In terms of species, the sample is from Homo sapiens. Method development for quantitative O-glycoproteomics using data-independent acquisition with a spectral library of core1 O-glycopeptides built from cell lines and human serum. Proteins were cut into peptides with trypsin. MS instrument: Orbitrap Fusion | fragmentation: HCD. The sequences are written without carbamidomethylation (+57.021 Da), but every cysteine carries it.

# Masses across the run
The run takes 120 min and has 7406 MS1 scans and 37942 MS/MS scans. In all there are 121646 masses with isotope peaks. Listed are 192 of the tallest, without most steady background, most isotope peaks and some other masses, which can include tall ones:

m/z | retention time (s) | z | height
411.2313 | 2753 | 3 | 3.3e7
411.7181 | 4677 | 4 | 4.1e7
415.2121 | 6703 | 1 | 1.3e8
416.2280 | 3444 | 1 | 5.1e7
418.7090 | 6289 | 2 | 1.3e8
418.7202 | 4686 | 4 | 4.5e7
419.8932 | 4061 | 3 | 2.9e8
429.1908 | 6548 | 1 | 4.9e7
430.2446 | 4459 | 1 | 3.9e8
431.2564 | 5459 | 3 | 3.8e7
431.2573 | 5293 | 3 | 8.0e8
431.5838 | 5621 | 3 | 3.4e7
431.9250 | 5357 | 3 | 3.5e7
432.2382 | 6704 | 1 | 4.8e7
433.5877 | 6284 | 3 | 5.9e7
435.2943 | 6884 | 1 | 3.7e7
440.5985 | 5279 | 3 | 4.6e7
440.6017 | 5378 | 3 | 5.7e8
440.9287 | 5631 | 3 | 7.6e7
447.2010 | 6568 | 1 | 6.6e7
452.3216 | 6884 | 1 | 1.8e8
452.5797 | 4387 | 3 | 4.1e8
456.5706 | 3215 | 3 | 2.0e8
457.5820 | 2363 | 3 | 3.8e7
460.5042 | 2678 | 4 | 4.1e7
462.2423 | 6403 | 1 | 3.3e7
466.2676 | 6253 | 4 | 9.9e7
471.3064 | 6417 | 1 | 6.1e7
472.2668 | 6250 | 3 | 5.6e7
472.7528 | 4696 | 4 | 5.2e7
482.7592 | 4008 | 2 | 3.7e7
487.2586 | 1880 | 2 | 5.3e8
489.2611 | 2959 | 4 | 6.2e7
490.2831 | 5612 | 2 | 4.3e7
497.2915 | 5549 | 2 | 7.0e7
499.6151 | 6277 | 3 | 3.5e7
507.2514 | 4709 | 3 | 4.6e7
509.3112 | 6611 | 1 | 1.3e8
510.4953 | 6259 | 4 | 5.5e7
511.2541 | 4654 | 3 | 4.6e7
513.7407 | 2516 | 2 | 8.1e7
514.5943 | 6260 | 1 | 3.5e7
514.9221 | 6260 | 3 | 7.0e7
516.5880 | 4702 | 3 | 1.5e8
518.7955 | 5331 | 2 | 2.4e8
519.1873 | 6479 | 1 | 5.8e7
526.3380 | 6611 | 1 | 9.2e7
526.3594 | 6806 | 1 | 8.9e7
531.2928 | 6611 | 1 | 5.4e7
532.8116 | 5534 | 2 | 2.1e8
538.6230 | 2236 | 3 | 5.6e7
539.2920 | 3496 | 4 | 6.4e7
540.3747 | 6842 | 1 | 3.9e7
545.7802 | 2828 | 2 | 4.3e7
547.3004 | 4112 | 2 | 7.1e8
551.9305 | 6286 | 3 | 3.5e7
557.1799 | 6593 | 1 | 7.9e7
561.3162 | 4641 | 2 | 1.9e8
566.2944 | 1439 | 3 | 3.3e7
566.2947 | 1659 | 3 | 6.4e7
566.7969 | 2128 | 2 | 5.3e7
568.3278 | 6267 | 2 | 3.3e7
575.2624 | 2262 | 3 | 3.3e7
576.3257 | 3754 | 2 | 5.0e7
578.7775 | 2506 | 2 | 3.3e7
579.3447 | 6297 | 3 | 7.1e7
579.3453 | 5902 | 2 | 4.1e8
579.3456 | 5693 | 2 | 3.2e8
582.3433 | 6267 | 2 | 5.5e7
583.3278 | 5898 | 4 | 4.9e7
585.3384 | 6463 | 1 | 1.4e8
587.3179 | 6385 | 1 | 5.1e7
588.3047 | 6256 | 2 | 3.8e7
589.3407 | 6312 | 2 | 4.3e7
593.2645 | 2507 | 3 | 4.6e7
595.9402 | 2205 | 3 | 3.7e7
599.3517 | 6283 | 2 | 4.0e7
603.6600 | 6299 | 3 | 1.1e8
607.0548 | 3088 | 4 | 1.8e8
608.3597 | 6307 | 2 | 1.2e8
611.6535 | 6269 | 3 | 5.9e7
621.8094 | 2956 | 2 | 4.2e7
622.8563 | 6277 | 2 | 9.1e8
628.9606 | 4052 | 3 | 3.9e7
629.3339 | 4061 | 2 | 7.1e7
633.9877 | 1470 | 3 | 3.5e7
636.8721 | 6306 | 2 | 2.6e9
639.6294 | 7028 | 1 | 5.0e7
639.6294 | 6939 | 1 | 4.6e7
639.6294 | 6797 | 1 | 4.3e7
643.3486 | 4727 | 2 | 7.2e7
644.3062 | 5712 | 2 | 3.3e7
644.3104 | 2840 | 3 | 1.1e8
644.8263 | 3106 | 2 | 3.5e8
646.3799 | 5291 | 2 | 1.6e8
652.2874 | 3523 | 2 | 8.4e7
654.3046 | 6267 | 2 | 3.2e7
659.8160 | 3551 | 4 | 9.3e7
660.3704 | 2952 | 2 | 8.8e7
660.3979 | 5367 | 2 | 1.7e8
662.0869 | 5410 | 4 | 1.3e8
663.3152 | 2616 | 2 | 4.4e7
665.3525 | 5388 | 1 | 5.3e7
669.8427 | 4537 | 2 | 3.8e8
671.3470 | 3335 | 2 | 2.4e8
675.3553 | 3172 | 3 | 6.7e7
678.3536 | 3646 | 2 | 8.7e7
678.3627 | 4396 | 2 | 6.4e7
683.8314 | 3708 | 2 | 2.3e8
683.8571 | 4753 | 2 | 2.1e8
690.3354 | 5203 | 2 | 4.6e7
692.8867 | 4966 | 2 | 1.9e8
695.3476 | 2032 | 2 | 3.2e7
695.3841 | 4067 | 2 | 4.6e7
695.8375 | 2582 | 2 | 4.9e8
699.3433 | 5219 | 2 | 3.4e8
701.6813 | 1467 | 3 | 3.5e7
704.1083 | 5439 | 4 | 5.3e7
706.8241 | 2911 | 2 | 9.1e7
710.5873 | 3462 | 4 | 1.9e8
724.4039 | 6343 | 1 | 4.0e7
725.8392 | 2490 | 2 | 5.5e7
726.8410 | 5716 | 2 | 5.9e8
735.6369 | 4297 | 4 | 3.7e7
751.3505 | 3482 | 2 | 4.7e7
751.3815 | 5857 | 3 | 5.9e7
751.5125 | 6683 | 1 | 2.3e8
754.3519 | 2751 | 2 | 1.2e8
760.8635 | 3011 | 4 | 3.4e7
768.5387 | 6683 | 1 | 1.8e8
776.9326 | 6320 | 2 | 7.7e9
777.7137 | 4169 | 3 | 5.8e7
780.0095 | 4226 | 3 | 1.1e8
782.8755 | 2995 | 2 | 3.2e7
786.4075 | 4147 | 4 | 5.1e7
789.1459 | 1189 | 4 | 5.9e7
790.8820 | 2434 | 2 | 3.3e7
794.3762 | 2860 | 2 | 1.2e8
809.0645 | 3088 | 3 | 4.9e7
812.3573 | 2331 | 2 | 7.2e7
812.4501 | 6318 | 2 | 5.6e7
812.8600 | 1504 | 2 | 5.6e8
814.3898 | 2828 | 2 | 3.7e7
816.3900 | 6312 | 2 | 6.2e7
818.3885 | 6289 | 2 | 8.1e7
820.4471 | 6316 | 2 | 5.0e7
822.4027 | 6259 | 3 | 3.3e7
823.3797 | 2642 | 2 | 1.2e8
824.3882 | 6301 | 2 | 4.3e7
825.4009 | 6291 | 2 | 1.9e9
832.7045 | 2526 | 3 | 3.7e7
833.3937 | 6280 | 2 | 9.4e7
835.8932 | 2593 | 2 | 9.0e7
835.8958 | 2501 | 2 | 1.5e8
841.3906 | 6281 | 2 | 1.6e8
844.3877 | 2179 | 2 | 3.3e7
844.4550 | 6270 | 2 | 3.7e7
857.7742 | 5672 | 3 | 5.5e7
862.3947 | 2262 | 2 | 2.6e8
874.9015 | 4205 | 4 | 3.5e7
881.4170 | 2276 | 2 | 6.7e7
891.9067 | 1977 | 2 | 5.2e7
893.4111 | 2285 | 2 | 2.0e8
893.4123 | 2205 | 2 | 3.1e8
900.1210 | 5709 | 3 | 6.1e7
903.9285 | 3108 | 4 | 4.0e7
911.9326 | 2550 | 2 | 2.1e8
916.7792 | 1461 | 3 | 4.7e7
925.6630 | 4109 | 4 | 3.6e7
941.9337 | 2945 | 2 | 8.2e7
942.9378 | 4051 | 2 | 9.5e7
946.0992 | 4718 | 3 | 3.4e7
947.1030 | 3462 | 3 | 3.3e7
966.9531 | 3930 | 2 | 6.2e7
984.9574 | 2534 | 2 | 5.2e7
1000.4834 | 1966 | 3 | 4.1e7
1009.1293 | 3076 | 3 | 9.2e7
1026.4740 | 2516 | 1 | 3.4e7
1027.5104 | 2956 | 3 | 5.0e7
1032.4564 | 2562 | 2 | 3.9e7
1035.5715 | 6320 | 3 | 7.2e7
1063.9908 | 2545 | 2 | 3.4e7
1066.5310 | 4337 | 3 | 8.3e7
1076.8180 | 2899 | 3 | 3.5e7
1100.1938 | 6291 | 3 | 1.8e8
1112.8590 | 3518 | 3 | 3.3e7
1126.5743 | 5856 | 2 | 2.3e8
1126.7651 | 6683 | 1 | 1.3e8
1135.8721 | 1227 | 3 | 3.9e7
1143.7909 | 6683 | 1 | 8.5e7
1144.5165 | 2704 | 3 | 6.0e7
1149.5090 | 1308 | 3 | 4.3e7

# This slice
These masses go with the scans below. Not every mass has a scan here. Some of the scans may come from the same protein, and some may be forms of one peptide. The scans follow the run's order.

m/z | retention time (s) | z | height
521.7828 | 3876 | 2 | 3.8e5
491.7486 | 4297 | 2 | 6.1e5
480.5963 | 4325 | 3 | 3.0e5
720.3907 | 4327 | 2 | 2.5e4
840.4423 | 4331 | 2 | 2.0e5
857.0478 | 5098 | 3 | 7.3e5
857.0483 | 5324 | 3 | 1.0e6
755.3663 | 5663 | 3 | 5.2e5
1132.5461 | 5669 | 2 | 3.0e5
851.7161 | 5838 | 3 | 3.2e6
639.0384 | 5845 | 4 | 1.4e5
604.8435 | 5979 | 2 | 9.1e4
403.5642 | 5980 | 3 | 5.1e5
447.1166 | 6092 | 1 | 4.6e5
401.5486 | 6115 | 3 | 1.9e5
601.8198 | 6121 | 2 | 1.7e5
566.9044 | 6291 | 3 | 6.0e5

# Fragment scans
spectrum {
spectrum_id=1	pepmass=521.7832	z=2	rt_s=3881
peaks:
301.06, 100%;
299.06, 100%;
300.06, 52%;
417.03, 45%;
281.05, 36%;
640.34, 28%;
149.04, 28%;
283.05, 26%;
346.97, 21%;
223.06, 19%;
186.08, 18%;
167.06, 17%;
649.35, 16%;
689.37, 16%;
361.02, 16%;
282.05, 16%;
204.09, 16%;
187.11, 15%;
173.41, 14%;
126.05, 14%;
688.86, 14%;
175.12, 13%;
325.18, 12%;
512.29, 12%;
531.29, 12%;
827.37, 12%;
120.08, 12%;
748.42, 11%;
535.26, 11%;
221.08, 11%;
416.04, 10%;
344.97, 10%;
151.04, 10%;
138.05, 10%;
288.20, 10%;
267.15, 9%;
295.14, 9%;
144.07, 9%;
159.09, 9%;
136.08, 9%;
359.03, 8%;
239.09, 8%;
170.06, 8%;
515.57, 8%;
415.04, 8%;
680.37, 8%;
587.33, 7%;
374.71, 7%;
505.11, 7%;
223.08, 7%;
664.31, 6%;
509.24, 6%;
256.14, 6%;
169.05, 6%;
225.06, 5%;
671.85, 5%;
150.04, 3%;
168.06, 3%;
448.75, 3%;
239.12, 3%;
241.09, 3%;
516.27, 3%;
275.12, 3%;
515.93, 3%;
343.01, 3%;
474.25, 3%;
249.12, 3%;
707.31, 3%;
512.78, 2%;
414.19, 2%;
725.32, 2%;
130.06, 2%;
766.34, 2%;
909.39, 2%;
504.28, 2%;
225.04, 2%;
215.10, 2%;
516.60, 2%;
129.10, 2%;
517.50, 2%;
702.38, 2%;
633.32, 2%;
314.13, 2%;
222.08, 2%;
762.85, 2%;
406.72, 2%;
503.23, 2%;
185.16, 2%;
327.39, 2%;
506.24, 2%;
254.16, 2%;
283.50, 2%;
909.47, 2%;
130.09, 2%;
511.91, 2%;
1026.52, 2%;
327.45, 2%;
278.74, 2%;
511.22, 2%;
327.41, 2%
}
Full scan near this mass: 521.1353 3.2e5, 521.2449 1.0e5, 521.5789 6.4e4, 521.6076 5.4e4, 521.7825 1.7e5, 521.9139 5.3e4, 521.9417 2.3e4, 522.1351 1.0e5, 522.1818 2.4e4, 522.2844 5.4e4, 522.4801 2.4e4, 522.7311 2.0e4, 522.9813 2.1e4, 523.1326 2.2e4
Labelled peaks:
120.08  Imm-F
175.12  y1
267.15  a2
295.14  b2
325.18  y5(2+)
374.71  y6(2+)
512.29  y4
512.78  parent-H2O(2+)
649.35  y5
748.42  y6
Best hit: FFVHSLHR [90%]
From: Pseudouridylate synthase RPUSD4, mitochondrial (RPUSD4, Q96CM3)

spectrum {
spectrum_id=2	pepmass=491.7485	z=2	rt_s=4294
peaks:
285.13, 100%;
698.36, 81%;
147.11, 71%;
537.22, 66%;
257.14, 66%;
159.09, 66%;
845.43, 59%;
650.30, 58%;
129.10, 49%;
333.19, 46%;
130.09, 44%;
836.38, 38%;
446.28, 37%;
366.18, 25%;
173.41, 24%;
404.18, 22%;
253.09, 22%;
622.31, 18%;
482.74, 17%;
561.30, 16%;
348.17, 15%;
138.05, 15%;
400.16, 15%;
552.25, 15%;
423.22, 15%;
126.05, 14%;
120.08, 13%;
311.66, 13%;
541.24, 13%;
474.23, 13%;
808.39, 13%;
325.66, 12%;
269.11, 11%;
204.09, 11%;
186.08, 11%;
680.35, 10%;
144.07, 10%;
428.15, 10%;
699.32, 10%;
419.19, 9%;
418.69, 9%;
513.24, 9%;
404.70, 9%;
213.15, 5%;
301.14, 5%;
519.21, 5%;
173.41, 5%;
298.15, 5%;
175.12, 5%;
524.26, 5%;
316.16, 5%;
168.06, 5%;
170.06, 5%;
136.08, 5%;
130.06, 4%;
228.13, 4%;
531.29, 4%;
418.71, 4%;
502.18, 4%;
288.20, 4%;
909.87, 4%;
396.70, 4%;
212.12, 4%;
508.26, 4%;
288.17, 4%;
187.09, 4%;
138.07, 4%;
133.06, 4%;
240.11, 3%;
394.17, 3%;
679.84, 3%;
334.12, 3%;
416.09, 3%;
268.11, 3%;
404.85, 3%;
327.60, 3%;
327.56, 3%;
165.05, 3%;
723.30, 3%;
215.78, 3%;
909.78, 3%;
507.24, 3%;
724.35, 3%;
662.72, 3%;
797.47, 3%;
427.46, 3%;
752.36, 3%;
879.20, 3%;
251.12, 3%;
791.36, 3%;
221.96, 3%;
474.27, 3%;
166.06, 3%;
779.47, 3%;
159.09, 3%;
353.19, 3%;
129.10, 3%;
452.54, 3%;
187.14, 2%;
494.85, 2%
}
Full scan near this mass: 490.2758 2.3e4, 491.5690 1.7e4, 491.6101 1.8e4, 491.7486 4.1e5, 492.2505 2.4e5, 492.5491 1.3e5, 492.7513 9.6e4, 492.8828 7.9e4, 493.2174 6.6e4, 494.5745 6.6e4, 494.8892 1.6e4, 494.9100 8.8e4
Labelled peaks:
120.08  Imm-F
129.10  y1-H2O
130.09  y1-NH3
147.11  y1
159.09  Imm-W
253.09  int(HD)
257.14  a2
269.11  b4(2+)
285.13  b2
316.16  y2-NH3
325.66  b5(2+)
333.19  y2
366.18  int(HDL)
400.16  int(FHD)
404.18  b3-H2O
418.69  b6(2+)
419.19  b6(2+) iso1
423.22  y6(2+)
446.28  y3
482.74  parent-H2O(2+)
513.24  int(FHDL)
519.21  b4-H2O
537.22  b4
552.25  int(HDLW)
561.30  y4
622.31  a5
650.30  b5
680.35  y5-H2O
698.36  y5
808.39  a6
836.38  b6
845.43  y6
Best hit: HFHDLWK [99%]
From: Kelch domain-containing protein 3 (KLHDC3, Q9BQ90)

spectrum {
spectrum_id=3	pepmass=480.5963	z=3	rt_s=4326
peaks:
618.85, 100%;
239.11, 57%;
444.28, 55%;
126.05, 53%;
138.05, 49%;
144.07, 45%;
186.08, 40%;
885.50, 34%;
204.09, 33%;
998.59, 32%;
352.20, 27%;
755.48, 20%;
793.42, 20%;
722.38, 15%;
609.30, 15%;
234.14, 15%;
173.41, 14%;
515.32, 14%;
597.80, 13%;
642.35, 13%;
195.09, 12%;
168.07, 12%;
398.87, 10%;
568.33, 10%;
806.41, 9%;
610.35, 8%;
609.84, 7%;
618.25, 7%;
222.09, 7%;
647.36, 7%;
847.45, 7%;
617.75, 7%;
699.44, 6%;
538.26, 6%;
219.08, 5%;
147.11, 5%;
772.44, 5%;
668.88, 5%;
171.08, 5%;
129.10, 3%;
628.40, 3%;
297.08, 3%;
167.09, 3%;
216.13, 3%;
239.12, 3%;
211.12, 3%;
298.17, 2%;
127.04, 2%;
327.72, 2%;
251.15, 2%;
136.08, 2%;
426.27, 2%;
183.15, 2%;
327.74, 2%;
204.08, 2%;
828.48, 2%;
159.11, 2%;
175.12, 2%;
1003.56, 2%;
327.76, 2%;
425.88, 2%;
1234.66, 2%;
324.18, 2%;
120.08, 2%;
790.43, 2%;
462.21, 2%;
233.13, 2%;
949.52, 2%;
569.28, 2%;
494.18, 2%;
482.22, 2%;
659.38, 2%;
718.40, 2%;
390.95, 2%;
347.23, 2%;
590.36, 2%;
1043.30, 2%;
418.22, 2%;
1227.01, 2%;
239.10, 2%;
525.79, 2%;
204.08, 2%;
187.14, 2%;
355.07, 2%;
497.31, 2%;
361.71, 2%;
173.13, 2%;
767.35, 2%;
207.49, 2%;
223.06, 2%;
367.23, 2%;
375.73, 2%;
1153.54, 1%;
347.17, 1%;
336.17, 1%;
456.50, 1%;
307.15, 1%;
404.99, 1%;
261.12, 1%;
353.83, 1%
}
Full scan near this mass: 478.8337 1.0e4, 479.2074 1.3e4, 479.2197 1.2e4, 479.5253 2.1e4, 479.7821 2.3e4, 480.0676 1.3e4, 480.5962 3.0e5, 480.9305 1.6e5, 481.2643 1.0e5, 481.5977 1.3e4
Labelled peaks:
129.10  y1-H2O
138.05  HexNAc fragment oxonium
144.07  HexNAc fragment oxonium
147.11  y1
168.07  HexNAc-2H2O oxonium
186.08  HexNAc-H2O oxonium
204.09  HexNAc oxonium
211.12  a2
216.13  y2-H2O
234.14  y2
239.11  b2
251.15  int(HL)
298.17  int(PLS)
347.23  y3
352.20  b3
426.27  y4-H2O
444.28  y4
497.31  y5-H2O
515.32  y5
538.26  b5
568.33  y11(2+)
609.30  b6
618.85  Y0(2+)
628.40  y6
699.44  y7
722.38  b7
793.42  b8
828.48  y8
885.50  y9
998.59  y10
1003.56  b10
Best hit: THLGEALAPLSK plus O-linked sugar of composition HexNAc1 (+203.079 Da), site not determined [90%]
From: Neurosecretory protein VGF (VGF, O15240)

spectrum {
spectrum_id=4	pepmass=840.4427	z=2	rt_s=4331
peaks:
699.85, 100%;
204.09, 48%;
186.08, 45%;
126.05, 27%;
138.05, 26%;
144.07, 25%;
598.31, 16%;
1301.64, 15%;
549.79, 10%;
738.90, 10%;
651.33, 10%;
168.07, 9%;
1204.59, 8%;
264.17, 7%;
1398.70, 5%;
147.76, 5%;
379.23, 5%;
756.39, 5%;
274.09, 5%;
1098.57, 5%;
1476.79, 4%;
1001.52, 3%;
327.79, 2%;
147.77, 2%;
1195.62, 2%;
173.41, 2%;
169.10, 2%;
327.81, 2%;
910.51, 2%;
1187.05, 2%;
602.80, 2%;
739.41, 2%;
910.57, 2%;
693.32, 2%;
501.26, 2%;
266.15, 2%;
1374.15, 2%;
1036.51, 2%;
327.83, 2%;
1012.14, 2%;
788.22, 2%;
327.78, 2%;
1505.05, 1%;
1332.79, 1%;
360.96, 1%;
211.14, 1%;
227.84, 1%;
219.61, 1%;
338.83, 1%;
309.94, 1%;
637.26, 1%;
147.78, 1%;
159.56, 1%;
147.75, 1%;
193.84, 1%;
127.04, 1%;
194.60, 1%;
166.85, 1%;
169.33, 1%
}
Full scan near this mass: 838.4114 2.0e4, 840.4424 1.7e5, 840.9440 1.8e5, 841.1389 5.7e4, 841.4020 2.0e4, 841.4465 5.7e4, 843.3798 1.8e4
Labelled peaks: -
Best hit: unassigned

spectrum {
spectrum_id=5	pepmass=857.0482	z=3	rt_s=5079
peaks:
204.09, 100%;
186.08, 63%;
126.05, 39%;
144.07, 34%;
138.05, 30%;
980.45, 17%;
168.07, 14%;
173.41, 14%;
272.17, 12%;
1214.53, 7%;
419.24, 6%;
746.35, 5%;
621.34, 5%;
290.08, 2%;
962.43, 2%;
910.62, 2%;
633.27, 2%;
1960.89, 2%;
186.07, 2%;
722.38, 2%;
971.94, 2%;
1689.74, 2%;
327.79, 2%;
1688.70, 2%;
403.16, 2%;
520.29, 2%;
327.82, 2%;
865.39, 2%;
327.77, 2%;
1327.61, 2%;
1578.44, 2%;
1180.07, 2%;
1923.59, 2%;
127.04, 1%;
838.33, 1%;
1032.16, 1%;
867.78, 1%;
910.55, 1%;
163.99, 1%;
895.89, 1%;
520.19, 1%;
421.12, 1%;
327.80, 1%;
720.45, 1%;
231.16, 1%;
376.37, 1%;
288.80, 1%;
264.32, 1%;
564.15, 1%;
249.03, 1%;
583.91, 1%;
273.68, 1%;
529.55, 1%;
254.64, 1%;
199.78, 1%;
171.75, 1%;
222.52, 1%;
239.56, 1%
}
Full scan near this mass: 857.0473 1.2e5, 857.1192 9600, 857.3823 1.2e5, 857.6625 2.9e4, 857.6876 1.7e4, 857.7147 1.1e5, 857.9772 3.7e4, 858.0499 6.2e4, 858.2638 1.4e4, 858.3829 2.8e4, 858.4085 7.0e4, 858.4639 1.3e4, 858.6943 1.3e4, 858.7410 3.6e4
Labelled peaks:
138.05  HexNAc fragment oxonium
144.07  HexNAc fragment oxonium
168.07  HexNAc-2H2O oxonium
186.08  HexNAc-H2O oxonium
204.09  HexNAc oxonium
272.17  y2
290.08  int(CE)
403.16  int(CEL)
419.24  y3
421.12  int(MCE)
520.19  b4
520.29  y4
621.34  y5
633.27  b5
722.38  y6
746.35  b6
865.39  y14(2+)
980.45  Y0(2+)
1214.53  y10
1327.61  y11
1688.70  b14
Best hit: VMCELIDM(ox)ETTTTFPR plus O-linked sugar of composition HexNAc3 (+609.238 Da), site not determined [90%]
From: Prostate androgen-regulated mucin-like protein 1 (PARM1, Q6UWI2)

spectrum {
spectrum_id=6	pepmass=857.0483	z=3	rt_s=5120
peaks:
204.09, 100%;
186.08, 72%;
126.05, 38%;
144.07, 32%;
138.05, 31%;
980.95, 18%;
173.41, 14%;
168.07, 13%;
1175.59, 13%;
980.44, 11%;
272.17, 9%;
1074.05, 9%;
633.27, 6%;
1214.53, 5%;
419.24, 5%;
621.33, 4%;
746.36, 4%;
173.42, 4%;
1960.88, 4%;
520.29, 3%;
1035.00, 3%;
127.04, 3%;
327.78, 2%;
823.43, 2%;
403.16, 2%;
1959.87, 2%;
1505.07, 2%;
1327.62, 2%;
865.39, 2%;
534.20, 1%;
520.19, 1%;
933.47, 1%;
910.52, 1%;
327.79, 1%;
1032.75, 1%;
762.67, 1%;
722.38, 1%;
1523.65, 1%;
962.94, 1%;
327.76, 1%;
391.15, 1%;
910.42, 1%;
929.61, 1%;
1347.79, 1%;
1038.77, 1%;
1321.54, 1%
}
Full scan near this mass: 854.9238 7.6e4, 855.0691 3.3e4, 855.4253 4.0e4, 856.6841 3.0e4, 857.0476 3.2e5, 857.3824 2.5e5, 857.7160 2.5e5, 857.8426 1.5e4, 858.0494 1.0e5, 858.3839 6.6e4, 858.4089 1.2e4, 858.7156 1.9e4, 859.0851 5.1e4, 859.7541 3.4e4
Labelled peaks:
138.05  HexNAc fragment oxonium
144.07  HexNAc fragment oxonium
168.07  HexNAc-2H2O oxonium
186.08  HexNAc-H2O oxonium
204.09  HexNAc oxonium
272.17  y2
391.15  b3
403.16  int(CEL)
419.24  y3
520.19  b4
520.29  y4
534.20  int(MCEL)
621.33  y5
633.27  b5
722.38  y6
746.36  b6
823.43  y7
865.39  y14(2+)
980.44  Y0(2+)
980.95  Y0(2+) iso1
1214.53  y10
1321.54  b11-H2O
1327.62  y11
1523.65  b13-H2O
1959.87  Y0
1960.88  Y0 iso1
Best hit: VMCELIDM(ox)ETTTTFPR plus O-linked sugar of composition HexNAc3 (+609.238 Da), site not determined [90%]
From: Prostate androgen-regulated mucin-like protein 1 (PARM1, Q6UWI2)

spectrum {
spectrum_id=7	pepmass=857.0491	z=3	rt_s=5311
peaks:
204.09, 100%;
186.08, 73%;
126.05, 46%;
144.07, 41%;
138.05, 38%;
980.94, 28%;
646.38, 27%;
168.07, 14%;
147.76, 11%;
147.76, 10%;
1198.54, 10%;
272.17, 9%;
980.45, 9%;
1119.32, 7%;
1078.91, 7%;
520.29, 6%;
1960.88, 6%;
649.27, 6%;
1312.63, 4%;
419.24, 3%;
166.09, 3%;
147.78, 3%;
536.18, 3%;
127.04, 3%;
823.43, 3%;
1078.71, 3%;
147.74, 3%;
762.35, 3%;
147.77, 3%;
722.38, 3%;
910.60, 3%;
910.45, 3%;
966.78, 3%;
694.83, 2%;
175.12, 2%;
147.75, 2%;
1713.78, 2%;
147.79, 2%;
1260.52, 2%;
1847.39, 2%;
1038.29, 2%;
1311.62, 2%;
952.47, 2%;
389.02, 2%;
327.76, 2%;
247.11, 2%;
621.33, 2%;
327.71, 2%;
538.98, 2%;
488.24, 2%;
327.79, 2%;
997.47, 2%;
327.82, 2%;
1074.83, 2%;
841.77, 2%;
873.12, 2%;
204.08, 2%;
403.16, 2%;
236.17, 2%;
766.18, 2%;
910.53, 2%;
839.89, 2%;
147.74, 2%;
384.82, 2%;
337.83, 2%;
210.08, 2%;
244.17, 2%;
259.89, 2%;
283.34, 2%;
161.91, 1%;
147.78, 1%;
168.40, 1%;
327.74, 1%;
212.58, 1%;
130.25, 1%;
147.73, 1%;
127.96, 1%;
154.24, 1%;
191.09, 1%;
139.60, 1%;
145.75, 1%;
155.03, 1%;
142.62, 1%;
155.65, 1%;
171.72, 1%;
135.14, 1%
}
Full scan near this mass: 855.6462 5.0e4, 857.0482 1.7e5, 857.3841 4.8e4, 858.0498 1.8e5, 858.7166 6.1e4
Labelled peaks:
138.05  HexNAc fragment oxonium
144.07  HexNAc fragment oxonium
168.07  HexNAc-2H2O oxonium
175.12  y1
186.08  HexNAc-H2O oxonium
204.09  HexNAc oxonium
247.11  b2
272.17  y2
403.16  int(CEL)
419.24  y3
520.29  y4
536.18  b4
621.33  y5
649.27  b5
722.38  y6
762.35  b6
823.43  y7
952.47  y8
980.45  Y0(2+)
1198.54  y10
1311.62  y11
1312.63  y11 iso1
1713.78  y14
Best hit: VM(ox)CELIDMETTTTFPR, carrying O-linked sugar of composition HexNAc3 (+609.238 Da) at an undetermined site [90%]
From: Prostate androgen-regulated mucin-like protein 1 (PARM1, Q6UWI2)

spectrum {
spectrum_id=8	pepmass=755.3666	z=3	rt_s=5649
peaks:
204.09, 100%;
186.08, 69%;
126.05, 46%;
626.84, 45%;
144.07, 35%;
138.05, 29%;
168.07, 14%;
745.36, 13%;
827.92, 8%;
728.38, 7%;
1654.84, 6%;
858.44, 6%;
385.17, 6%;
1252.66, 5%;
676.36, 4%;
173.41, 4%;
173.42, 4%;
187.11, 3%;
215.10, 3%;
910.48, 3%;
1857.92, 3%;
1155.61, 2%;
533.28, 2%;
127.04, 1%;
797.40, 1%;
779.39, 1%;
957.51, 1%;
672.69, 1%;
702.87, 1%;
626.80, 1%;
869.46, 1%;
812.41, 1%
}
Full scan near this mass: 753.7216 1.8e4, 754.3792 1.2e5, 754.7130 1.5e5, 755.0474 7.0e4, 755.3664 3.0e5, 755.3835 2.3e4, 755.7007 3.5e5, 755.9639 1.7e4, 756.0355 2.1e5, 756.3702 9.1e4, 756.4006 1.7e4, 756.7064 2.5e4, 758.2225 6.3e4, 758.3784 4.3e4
Labelled peaks:
138.05  HexNAc fragment oxonium
144.07  HexNAc fragment oxonium
168.07  HexNAc-2H2O oxonium
186.08  HexNAc-H2O oxonium
187.11  a2
204.09  HexNAc oxonium
215.10  b2
385.17  b4-H2O
533.28  y4
626.84  y11(2+)
745.36  y6
779.39  b8-H2O
797.40  b8
827.92  Y0(2+)
858.44  y7
910.48  b9
957.51  y8
1155.61  y10
1252.66  y11
1654.84  Y0
1857.92  Y1
Best hit: DVSTPPTVLPDNFPR, carrying O-linked sugar of composition HexNAc3 (+609.238 Da) at an undetermined site [90%]
From: Insulin-like growth factor 2 (IGF2, P01344)

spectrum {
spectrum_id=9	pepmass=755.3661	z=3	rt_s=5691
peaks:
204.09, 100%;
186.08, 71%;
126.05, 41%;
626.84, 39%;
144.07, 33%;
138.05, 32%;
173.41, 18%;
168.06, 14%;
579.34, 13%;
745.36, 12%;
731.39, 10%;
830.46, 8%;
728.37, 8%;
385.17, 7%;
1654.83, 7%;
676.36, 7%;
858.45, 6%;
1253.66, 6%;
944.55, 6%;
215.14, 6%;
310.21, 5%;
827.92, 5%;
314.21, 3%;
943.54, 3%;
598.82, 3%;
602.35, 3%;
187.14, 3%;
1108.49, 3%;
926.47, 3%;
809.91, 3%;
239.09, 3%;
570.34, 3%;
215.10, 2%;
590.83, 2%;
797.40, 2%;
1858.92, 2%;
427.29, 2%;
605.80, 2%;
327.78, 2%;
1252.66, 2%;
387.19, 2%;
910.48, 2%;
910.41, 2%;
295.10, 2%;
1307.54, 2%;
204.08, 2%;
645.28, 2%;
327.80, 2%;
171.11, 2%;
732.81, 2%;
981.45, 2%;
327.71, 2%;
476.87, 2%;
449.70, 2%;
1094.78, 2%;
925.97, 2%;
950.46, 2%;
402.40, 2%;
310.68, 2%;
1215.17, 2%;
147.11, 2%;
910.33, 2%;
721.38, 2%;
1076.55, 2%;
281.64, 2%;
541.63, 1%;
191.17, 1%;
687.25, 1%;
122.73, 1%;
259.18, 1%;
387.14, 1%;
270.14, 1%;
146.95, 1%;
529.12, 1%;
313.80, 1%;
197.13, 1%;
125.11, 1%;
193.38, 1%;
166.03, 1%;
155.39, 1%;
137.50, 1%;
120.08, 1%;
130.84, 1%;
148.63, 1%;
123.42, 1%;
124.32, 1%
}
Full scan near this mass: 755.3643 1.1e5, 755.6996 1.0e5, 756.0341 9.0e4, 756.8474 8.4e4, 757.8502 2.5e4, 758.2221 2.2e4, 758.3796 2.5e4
Labelled peaks: -
Best hit: none found

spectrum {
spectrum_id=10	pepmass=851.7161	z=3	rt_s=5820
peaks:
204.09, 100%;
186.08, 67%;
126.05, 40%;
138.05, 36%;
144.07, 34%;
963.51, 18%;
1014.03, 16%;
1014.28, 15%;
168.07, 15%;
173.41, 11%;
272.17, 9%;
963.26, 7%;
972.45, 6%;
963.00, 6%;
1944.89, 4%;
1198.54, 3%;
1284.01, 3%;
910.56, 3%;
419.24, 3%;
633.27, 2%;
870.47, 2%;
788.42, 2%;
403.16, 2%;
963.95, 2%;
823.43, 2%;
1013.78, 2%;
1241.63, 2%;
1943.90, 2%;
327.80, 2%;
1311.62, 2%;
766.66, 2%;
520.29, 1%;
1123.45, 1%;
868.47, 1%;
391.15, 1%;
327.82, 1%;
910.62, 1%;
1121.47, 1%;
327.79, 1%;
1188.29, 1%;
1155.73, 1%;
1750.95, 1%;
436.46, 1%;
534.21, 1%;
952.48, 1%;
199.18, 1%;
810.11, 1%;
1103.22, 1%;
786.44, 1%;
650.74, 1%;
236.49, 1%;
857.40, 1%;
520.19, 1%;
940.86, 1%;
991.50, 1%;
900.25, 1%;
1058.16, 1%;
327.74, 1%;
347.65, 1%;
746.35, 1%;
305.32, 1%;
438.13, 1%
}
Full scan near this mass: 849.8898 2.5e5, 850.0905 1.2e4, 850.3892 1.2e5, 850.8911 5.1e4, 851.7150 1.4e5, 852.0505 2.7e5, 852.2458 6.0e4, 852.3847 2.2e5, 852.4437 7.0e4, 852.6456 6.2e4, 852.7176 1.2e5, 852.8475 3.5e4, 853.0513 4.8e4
Labelled peaks:
138.05  HexNAc fragment oxonium
144.07  HexNAc fragment oxonium
168.07  HexNAc-2H2O oxonium
186.08  HexNAc-H2O oxonium
204.09  HexNAc oxonium
272.17  y2
391.15  b3
403.16  int(CEL)
419.24  y3
520.19  b4
520.29  y4
534.21  int(MCEL)
633.27  b5
746.35  b6
823.43  y7
857.40  y14(2+)
972.45  Y0(2+)
1121.47  b9
1198.54  y10
1311.62  y11
1943.90  Y0
1944.89  Y0 iso1
Best hit: VMCELIDMETTTTFPR + O-linked sugar of composition HexNAc3 (+609.238 Da) (site open) [90%]
From: Prostate androgen-regulated mucin-like protein 1 (PARM1, Q6UWI2)

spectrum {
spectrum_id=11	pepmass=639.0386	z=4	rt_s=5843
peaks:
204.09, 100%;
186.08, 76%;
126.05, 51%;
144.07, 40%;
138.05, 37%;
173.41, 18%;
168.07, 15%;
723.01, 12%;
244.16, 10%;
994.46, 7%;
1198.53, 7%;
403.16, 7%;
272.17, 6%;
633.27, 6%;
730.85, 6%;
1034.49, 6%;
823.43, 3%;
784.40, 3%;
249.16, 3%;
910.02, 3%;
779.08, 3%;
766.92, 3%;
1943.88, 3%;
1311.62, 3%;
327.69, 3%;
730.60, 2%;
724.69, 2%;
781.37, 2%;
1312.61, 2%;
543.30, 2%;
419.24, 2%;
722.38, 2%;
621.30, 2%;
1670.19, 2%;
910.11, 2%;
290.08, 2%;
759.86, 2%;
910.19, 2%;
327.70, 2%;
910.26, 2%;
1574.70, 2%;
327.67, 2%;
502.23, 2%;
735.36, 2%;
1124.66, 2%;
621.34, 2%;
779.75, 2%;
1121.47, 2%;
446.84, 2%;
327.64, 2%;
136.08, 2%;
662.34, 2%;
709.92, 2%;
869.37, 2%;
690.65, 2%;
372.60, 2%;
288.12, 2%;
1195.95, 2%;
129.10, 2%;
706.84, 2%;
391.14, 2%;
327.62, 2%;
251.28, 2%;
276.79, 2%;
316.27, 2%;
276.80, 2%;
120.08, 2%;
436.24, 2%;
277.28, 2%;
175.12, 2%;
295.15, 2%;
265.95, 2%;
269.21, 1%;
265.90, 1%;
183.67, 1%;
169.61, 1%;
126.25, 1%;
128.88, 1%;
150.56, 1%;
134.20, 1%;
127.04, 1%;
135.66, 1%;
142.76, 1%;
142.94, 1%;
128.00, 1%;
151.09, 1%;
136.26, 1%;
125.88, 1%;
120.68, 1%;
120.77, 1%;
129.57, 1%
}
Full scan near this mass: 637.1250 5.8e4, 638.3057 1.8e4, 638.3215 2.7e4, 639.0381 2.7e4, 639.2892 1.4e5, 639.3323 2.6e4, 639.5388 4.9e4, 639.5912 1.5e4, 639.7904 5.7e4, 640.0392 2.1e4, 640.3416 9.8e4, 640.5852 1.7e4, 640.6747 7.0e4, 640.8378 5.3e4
Labelled peaks:
120.08  Imm-F
138.05  HexNAc fragment oxonium
144.07  HexNAc fragment oxonium
168.07  HexNAc-2H2O oxonium
175.12  y1
186.08  HexNAc-H2O oxonium
204.09  HexNAc oxonium
272.17  y2
290.08  int(CE)
391.14  b3
403.16  int(CEL)
419.24  y3
621.34  y5
633.27  b5
722.38  y6
823.43  y7
1121.47  b9
1198.53  y10
1311.62  y11
1943.88  Y0
Best hit: VMCELIDMETTTTFPR + O-linked sugar of composition HexNAc3 (+609.238 Da) (site open) [90%]
From: Prostate androgen-regulated mucin-like protein 1 (PARM1, Q6UWI2)

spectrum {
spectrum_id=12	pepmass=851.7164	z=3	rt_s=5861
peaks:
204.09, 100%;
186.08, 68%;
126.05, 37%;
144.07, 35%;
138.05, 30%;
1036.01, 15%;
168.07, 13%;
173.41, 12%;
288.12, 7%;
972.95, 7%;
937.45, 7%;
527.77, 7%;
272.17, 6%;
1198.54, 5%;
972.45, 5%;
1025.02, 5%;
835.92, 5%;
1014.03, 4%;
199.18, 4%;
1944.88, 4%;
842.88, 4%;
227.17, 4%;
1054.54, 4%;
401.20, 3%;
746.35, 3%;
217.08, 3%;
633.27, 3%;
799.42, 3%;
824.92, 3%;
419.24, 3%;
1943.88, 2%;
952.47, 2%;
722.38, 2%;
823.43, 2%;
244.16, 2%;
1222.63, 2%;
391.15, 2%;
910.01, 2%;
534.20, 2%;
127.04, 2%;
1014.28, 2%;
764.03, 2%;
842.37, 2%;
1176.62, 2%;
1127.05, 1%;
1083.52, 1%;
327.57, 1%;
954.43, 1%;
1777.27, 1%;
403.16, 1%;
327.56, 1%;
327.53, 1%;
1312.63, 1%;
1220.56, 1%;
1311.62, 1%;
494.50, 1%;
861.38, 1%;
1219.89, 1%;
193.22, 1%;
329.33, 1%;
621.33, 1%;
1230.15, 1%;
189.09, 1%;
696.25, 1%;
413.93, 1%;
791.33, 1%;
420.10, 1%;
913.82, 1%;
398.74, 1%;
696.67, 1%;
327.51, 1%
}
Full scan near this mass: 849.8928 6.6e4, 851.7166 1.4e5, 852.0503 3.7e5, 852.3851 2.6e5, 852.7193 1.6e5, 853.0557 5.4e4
Labelled peaks:
138.05  HexNAc fragment oxonium
144.07  HexNAc fragment oxonium
168.07  HexNAc-2H2O oxonium
186.08  HexNAc-H2O oxonium
199.18  int(LI-CO)
204.09  HexNAc oxonium
227.17  int(LI)
272.17  y2
391.15  b3
403.16  int(CEL)
419.24  y3
534.20  int(MCEL)
621.33  y5
633.27  b5
722.38  y6
746.35  b6
823.43  y7
861.38  b7
952.47  y8
972.45  Y0(2+)
972.95  Y0(2+) iso1
1083.52  y9
1198.54  y10
1311.62  y11
1312.63  y11 iso1
1943.88  Y0
1944.88  Y0 iso1
Best hit: VMCELIDMETTTTFPR with O-linked sugar of composition HexNAc3 (+609.238 Da); the site is not settled [90%]
From: Prostate androgen-regulated mucin-like protein 1 (PARM1, Q6UWI2)

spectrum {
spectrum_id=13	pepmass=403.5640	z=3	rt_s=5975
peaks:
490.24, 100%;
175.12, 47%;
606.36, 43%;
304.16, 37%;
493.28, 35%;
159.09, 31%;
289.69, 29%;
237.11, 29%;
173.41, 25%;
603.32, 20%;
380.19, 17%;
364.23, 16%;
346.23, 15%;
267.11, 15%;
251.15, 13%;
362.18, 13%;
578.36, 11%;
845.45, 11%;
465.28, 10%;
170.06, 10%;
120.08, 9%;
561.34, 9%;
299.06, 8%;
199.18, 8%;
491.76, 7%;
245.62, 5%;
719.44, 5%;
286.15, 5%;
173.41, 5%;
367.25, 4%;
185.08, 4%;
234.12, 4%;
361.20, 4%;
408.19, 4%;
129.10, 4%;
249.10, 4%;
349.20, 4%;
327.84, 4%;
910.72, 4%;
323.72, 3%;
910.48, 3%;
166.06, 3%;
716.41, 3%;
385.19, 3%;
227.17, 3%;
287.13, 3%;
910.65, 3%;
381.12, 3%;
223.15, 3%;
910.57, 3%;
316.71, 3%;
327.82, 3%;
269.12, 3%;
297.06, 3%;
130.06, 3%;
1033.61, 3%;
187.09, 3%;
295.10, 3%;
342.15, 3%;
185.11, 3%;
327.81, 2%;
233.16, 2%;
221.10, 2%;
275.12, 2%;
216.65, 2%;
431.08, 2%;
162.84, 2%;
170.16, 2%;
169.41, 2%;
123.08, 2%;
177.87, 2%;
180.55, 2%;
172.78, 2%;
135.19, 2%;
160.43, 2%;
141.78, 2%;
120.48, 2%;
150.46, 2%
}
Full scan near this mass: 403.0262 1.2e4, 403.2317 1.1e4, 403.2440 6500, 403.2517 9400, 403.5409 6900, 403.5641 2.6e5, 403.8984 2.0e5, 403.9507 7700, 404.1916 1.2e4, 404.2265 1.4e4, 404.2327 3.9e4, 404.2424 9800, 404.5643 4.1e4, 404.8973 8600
Labelled peaks:
159.09  Imm-W
175.12  y1
199.18  a2
223.15  int(LH-CO)
227.17  b2
237.11  y3-NH3(2+)
245.62  y3(2+)
249.10  int(HE-H2O)
251.15  int(LH)
267.11  int(HE)
286.15  y2-H2O
287.13  y2-NH3
304.16  y2
362.18  int(LHE-H2O)
364.23  b3
380.19  int(LHE)
465.28  a4
490.24  y3
491.76  y7(2+)
493.28  b4
578.36  a5
603.32  y4
606.36  b5
716.41  y5
719.44  b6
845.45  y6
Best hit: LLHELLWER [99%]
From: Zinc finger MYND domain-containing protein 19 (ZMYND19, Q96E35)

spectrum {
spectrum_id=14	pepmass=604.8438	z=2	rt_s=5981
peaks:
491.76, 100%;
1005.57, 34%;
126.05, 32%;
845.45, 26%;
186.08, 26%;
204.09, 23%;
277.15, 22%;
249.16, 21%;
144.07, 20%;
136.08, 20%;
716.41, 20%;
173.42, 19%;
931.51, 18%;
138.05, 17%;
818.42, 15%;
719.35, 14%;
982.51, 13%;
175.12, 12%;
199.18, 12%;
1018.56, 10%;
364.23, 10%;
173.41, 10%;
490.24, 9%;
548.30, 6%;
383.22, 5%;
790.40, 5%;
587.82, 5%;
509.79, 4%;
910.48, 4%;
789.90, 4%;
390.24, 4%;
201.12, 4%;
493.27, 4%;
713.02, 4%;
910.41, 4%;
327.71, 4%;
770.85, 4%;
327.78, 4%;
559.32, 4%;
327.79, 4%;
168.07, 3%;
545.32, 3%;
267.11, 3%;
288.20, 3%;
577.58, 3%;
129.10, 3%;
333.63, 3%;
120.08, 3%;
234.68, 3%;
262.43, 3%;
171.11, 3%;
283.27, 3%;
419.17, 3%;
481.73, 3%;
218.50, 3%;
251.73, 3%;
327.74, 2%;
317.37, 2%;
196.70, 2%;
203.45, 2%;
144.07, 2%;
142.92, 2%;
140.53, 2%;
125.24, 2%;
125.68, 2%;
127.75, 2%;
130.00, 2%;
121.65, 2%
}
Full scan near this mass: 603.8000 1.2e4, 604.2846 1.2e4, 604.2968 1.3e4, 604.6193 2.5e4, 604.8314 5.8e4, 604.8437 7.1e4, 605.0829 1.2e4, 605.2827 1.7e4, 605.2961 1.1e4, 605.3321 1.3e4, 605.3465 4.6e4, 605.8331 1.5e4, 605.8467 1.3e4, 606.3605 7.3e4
The same neutral mass as scan 13, in a different charge state and at about the same time. The peaks in common include scan 13's b3, b4, y1, y3, y5, y6 and y7(2+).
Labelled peaks:
175.12  y1
199.18  a2
364.23  b3
490.24  y3
491.76  y7(2+)
493.27  b4
548.30  y8(2+)
716.41  y5
845.45  y6
982.51  y7
Best hit: LLHELLWER [99%]
From: Zinc finger MYND domain-containing protein 19 (ZMYND19, Q96E35)

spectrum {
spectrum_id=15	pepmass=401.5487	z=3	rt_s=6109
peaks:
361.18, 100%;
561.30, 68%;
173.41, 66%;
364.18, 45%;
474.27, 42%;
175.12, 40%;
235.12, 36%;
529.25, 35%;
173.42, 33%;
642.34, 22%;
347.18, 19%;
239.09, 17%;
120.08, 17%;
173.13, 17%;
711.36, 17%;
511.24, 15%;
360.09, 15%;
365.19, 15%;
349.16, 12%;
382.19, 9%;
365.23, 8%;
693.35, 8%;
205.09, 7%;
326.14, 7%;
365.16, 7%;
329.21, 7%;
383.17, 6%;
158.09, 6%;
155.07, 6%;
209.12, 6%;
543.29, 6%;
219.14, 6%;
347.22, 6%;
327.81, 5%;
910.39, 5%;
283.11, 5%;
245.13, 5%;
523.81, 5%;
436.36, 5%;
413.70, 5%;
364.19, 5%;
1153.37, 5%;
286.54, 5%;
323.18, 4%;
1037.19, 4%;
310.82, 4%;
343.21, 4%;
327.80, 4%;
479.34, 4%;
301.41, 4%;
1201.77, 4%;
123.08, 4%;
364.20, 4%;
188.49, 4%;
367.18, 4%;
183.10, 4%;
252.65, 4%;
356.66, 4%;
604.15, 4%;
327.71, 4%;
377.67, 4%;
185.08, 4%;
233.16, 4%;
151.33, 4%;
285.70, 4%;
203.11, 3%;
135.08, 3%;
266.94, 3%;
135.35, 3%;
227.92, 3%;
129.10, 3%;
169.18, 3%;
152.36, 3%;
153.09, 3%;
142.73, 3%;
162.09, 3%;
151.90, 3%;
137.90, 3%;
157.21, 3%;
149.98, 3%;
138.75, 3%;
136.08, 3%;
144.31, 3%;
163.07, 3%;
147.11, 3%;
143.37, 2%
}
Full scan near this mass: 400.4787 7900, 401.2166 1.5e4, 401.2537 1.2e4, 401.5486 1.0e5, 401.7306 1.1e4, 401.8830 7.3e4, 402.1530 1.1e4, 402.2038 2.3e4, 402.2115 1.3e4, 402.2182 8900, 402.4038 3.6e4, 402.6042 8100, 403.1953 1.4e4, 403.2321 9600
Labelled peaks:
120.08  Imm-F
158.09  y1-NH3
175.12  y1
235.12  b2
245.13  int(PF)
361.18  y3
364.18  b3-H2O
382.19  b3
474.27  y4
511.24  b4-H2O
529.25  b4
543.29  y5-H2O
561.30  y5
642.34  b5
711.36  b6-H2O
Best hit: HPFFLSLGER [99%]
From: Cyclin-dependent kinase 16 (CDK16, Q00536)

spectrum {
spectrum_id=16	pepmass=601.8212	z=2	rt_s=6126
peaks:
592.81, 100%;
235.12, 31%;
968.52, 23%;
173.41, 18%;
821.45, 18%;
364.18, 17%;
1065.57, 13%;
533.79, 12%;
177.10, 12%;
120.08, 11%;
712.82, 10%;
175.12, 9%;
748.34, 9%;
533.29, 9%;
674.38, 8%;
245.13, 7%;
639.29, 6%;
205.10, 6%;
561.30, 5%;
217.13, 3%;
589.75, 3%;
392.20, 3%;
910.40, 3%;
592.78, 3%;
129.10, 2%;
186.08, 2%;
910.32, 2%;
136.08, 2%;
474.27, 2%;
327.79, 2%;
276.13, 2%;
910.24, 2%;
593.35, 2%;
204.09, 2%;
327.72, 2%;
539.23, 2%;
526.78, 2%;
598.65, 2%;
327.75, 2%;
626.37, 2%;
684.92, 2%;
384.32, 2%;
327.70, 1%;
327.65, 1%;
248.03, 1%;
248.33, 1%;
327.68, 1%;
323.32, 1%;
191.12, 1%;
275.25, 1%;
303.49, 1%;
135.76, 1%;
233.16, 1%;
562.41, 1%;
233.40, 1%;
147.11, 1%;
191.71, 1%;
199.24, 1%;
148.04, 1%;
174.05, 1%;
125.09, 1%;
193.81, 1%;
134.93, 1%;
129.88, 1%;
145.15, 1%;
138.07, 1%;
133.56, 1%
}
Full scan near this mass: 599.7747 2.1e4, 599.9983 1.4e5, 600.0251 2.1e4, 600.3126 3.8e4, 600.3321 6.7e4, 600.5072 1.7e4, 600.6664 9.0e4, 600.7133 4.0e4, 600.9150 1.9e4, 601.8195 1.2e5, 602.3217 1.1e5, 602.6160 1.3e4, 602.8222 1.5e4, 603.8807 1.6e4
Same neutral mass as scan 15, in a different charge state and at about the same time. Recurring here: that scan's b2, y1, y4 and y5.
Labelled peaks:
120.08  Imm-F
175.12  y1
217.13  int(PF-CO)
235.12  b2
245.13  int(PF)
364.18  b3-H2O
392.20  int(PFF)
474.27  y4
533.29  y9(2+)
561.30  y5
592.81  parent-H2O(2+)
674.38  y6
821.45  y7
968.52  y8
1065.57  y9
Best hit: HPFFLSLGER [99%]
From: Cyclin-dependent kinase 16 (CDK16, Q00536)

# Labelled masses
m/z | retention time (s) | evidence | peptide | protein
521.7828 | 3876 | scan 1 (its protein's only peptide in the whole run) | FFVHSLHR | RPUSD4 (rests on one peptide)
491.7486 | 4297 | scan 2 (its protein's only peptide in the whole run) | HFHDLWK | KLHDC3 (rests on one peptide)
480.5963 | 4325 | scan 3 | THLGEALAPLSK with O-linked sugar of composition HexNAc1 (+203.079 Da); the site is not settled | VGF
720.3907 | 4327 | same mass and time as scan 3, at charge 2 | THLGEALAPLSK with O-linked sugar of composition HexNAc1 (+203.079 Da); the site is not settled | VGF
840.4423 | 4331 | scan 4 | no label | -
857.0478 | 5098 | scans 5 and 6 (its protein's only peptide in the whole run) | VMCELIDM(ox)ETTTTFPR, carrying O-linked sugar of composition HexNAc3 (+609.238 Da) at an undetermined site | PARM1 (rests on one peptide)
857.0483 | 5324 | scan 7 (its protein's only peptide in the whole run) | VM(ox)CELIDMETTTTFPR plus O-linked sugar of composition HexNAc3 (+609.238 Da), site not determined | PARM1 (rests on one peptide)
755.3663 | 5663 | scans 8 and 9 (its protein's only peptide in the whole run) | DVSTPPTVLPDNFPR and O-linked sugar of composition HexNAc3 (+609.238 Da), position not fixed by the fragments | IGF2 (rests on one peptide)
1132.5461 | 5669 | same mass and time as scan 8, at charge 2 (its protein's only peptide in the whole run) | DVSTPPTVLPDNFPR with O-linked sugar of composition HexNAc3 (+609.238 Da) (unlocalised) | IGF2 (rests on one peptide)
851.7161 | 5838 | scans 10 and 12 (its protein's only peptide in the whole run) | VMCELIDMETTTTFPR + O-linked sugar of composition HexNAc3 (+609.238 Da) (site open) | PARM1 (rests on one peptide)
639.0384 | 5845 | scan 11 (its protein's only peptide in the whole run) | VMCELIDMETTTTFPR with O-linked sugar of composition HexNAc3 (+609.238 Da); the site is not settled | PARM1 (rests on one peptide)
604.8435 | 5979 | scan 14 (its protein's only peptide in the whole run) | LLHELLWER | ZMYND19 (rests on one peptide)
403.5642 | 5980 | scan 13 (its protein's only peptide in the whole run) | LLHELLWER | ZMYND19 (rests on one peptide)
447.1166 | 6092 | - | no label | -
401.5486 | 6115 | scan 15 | HPFFLSLGER | CDK16
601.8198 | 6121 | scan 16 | HPFFLSLGER | CDK16
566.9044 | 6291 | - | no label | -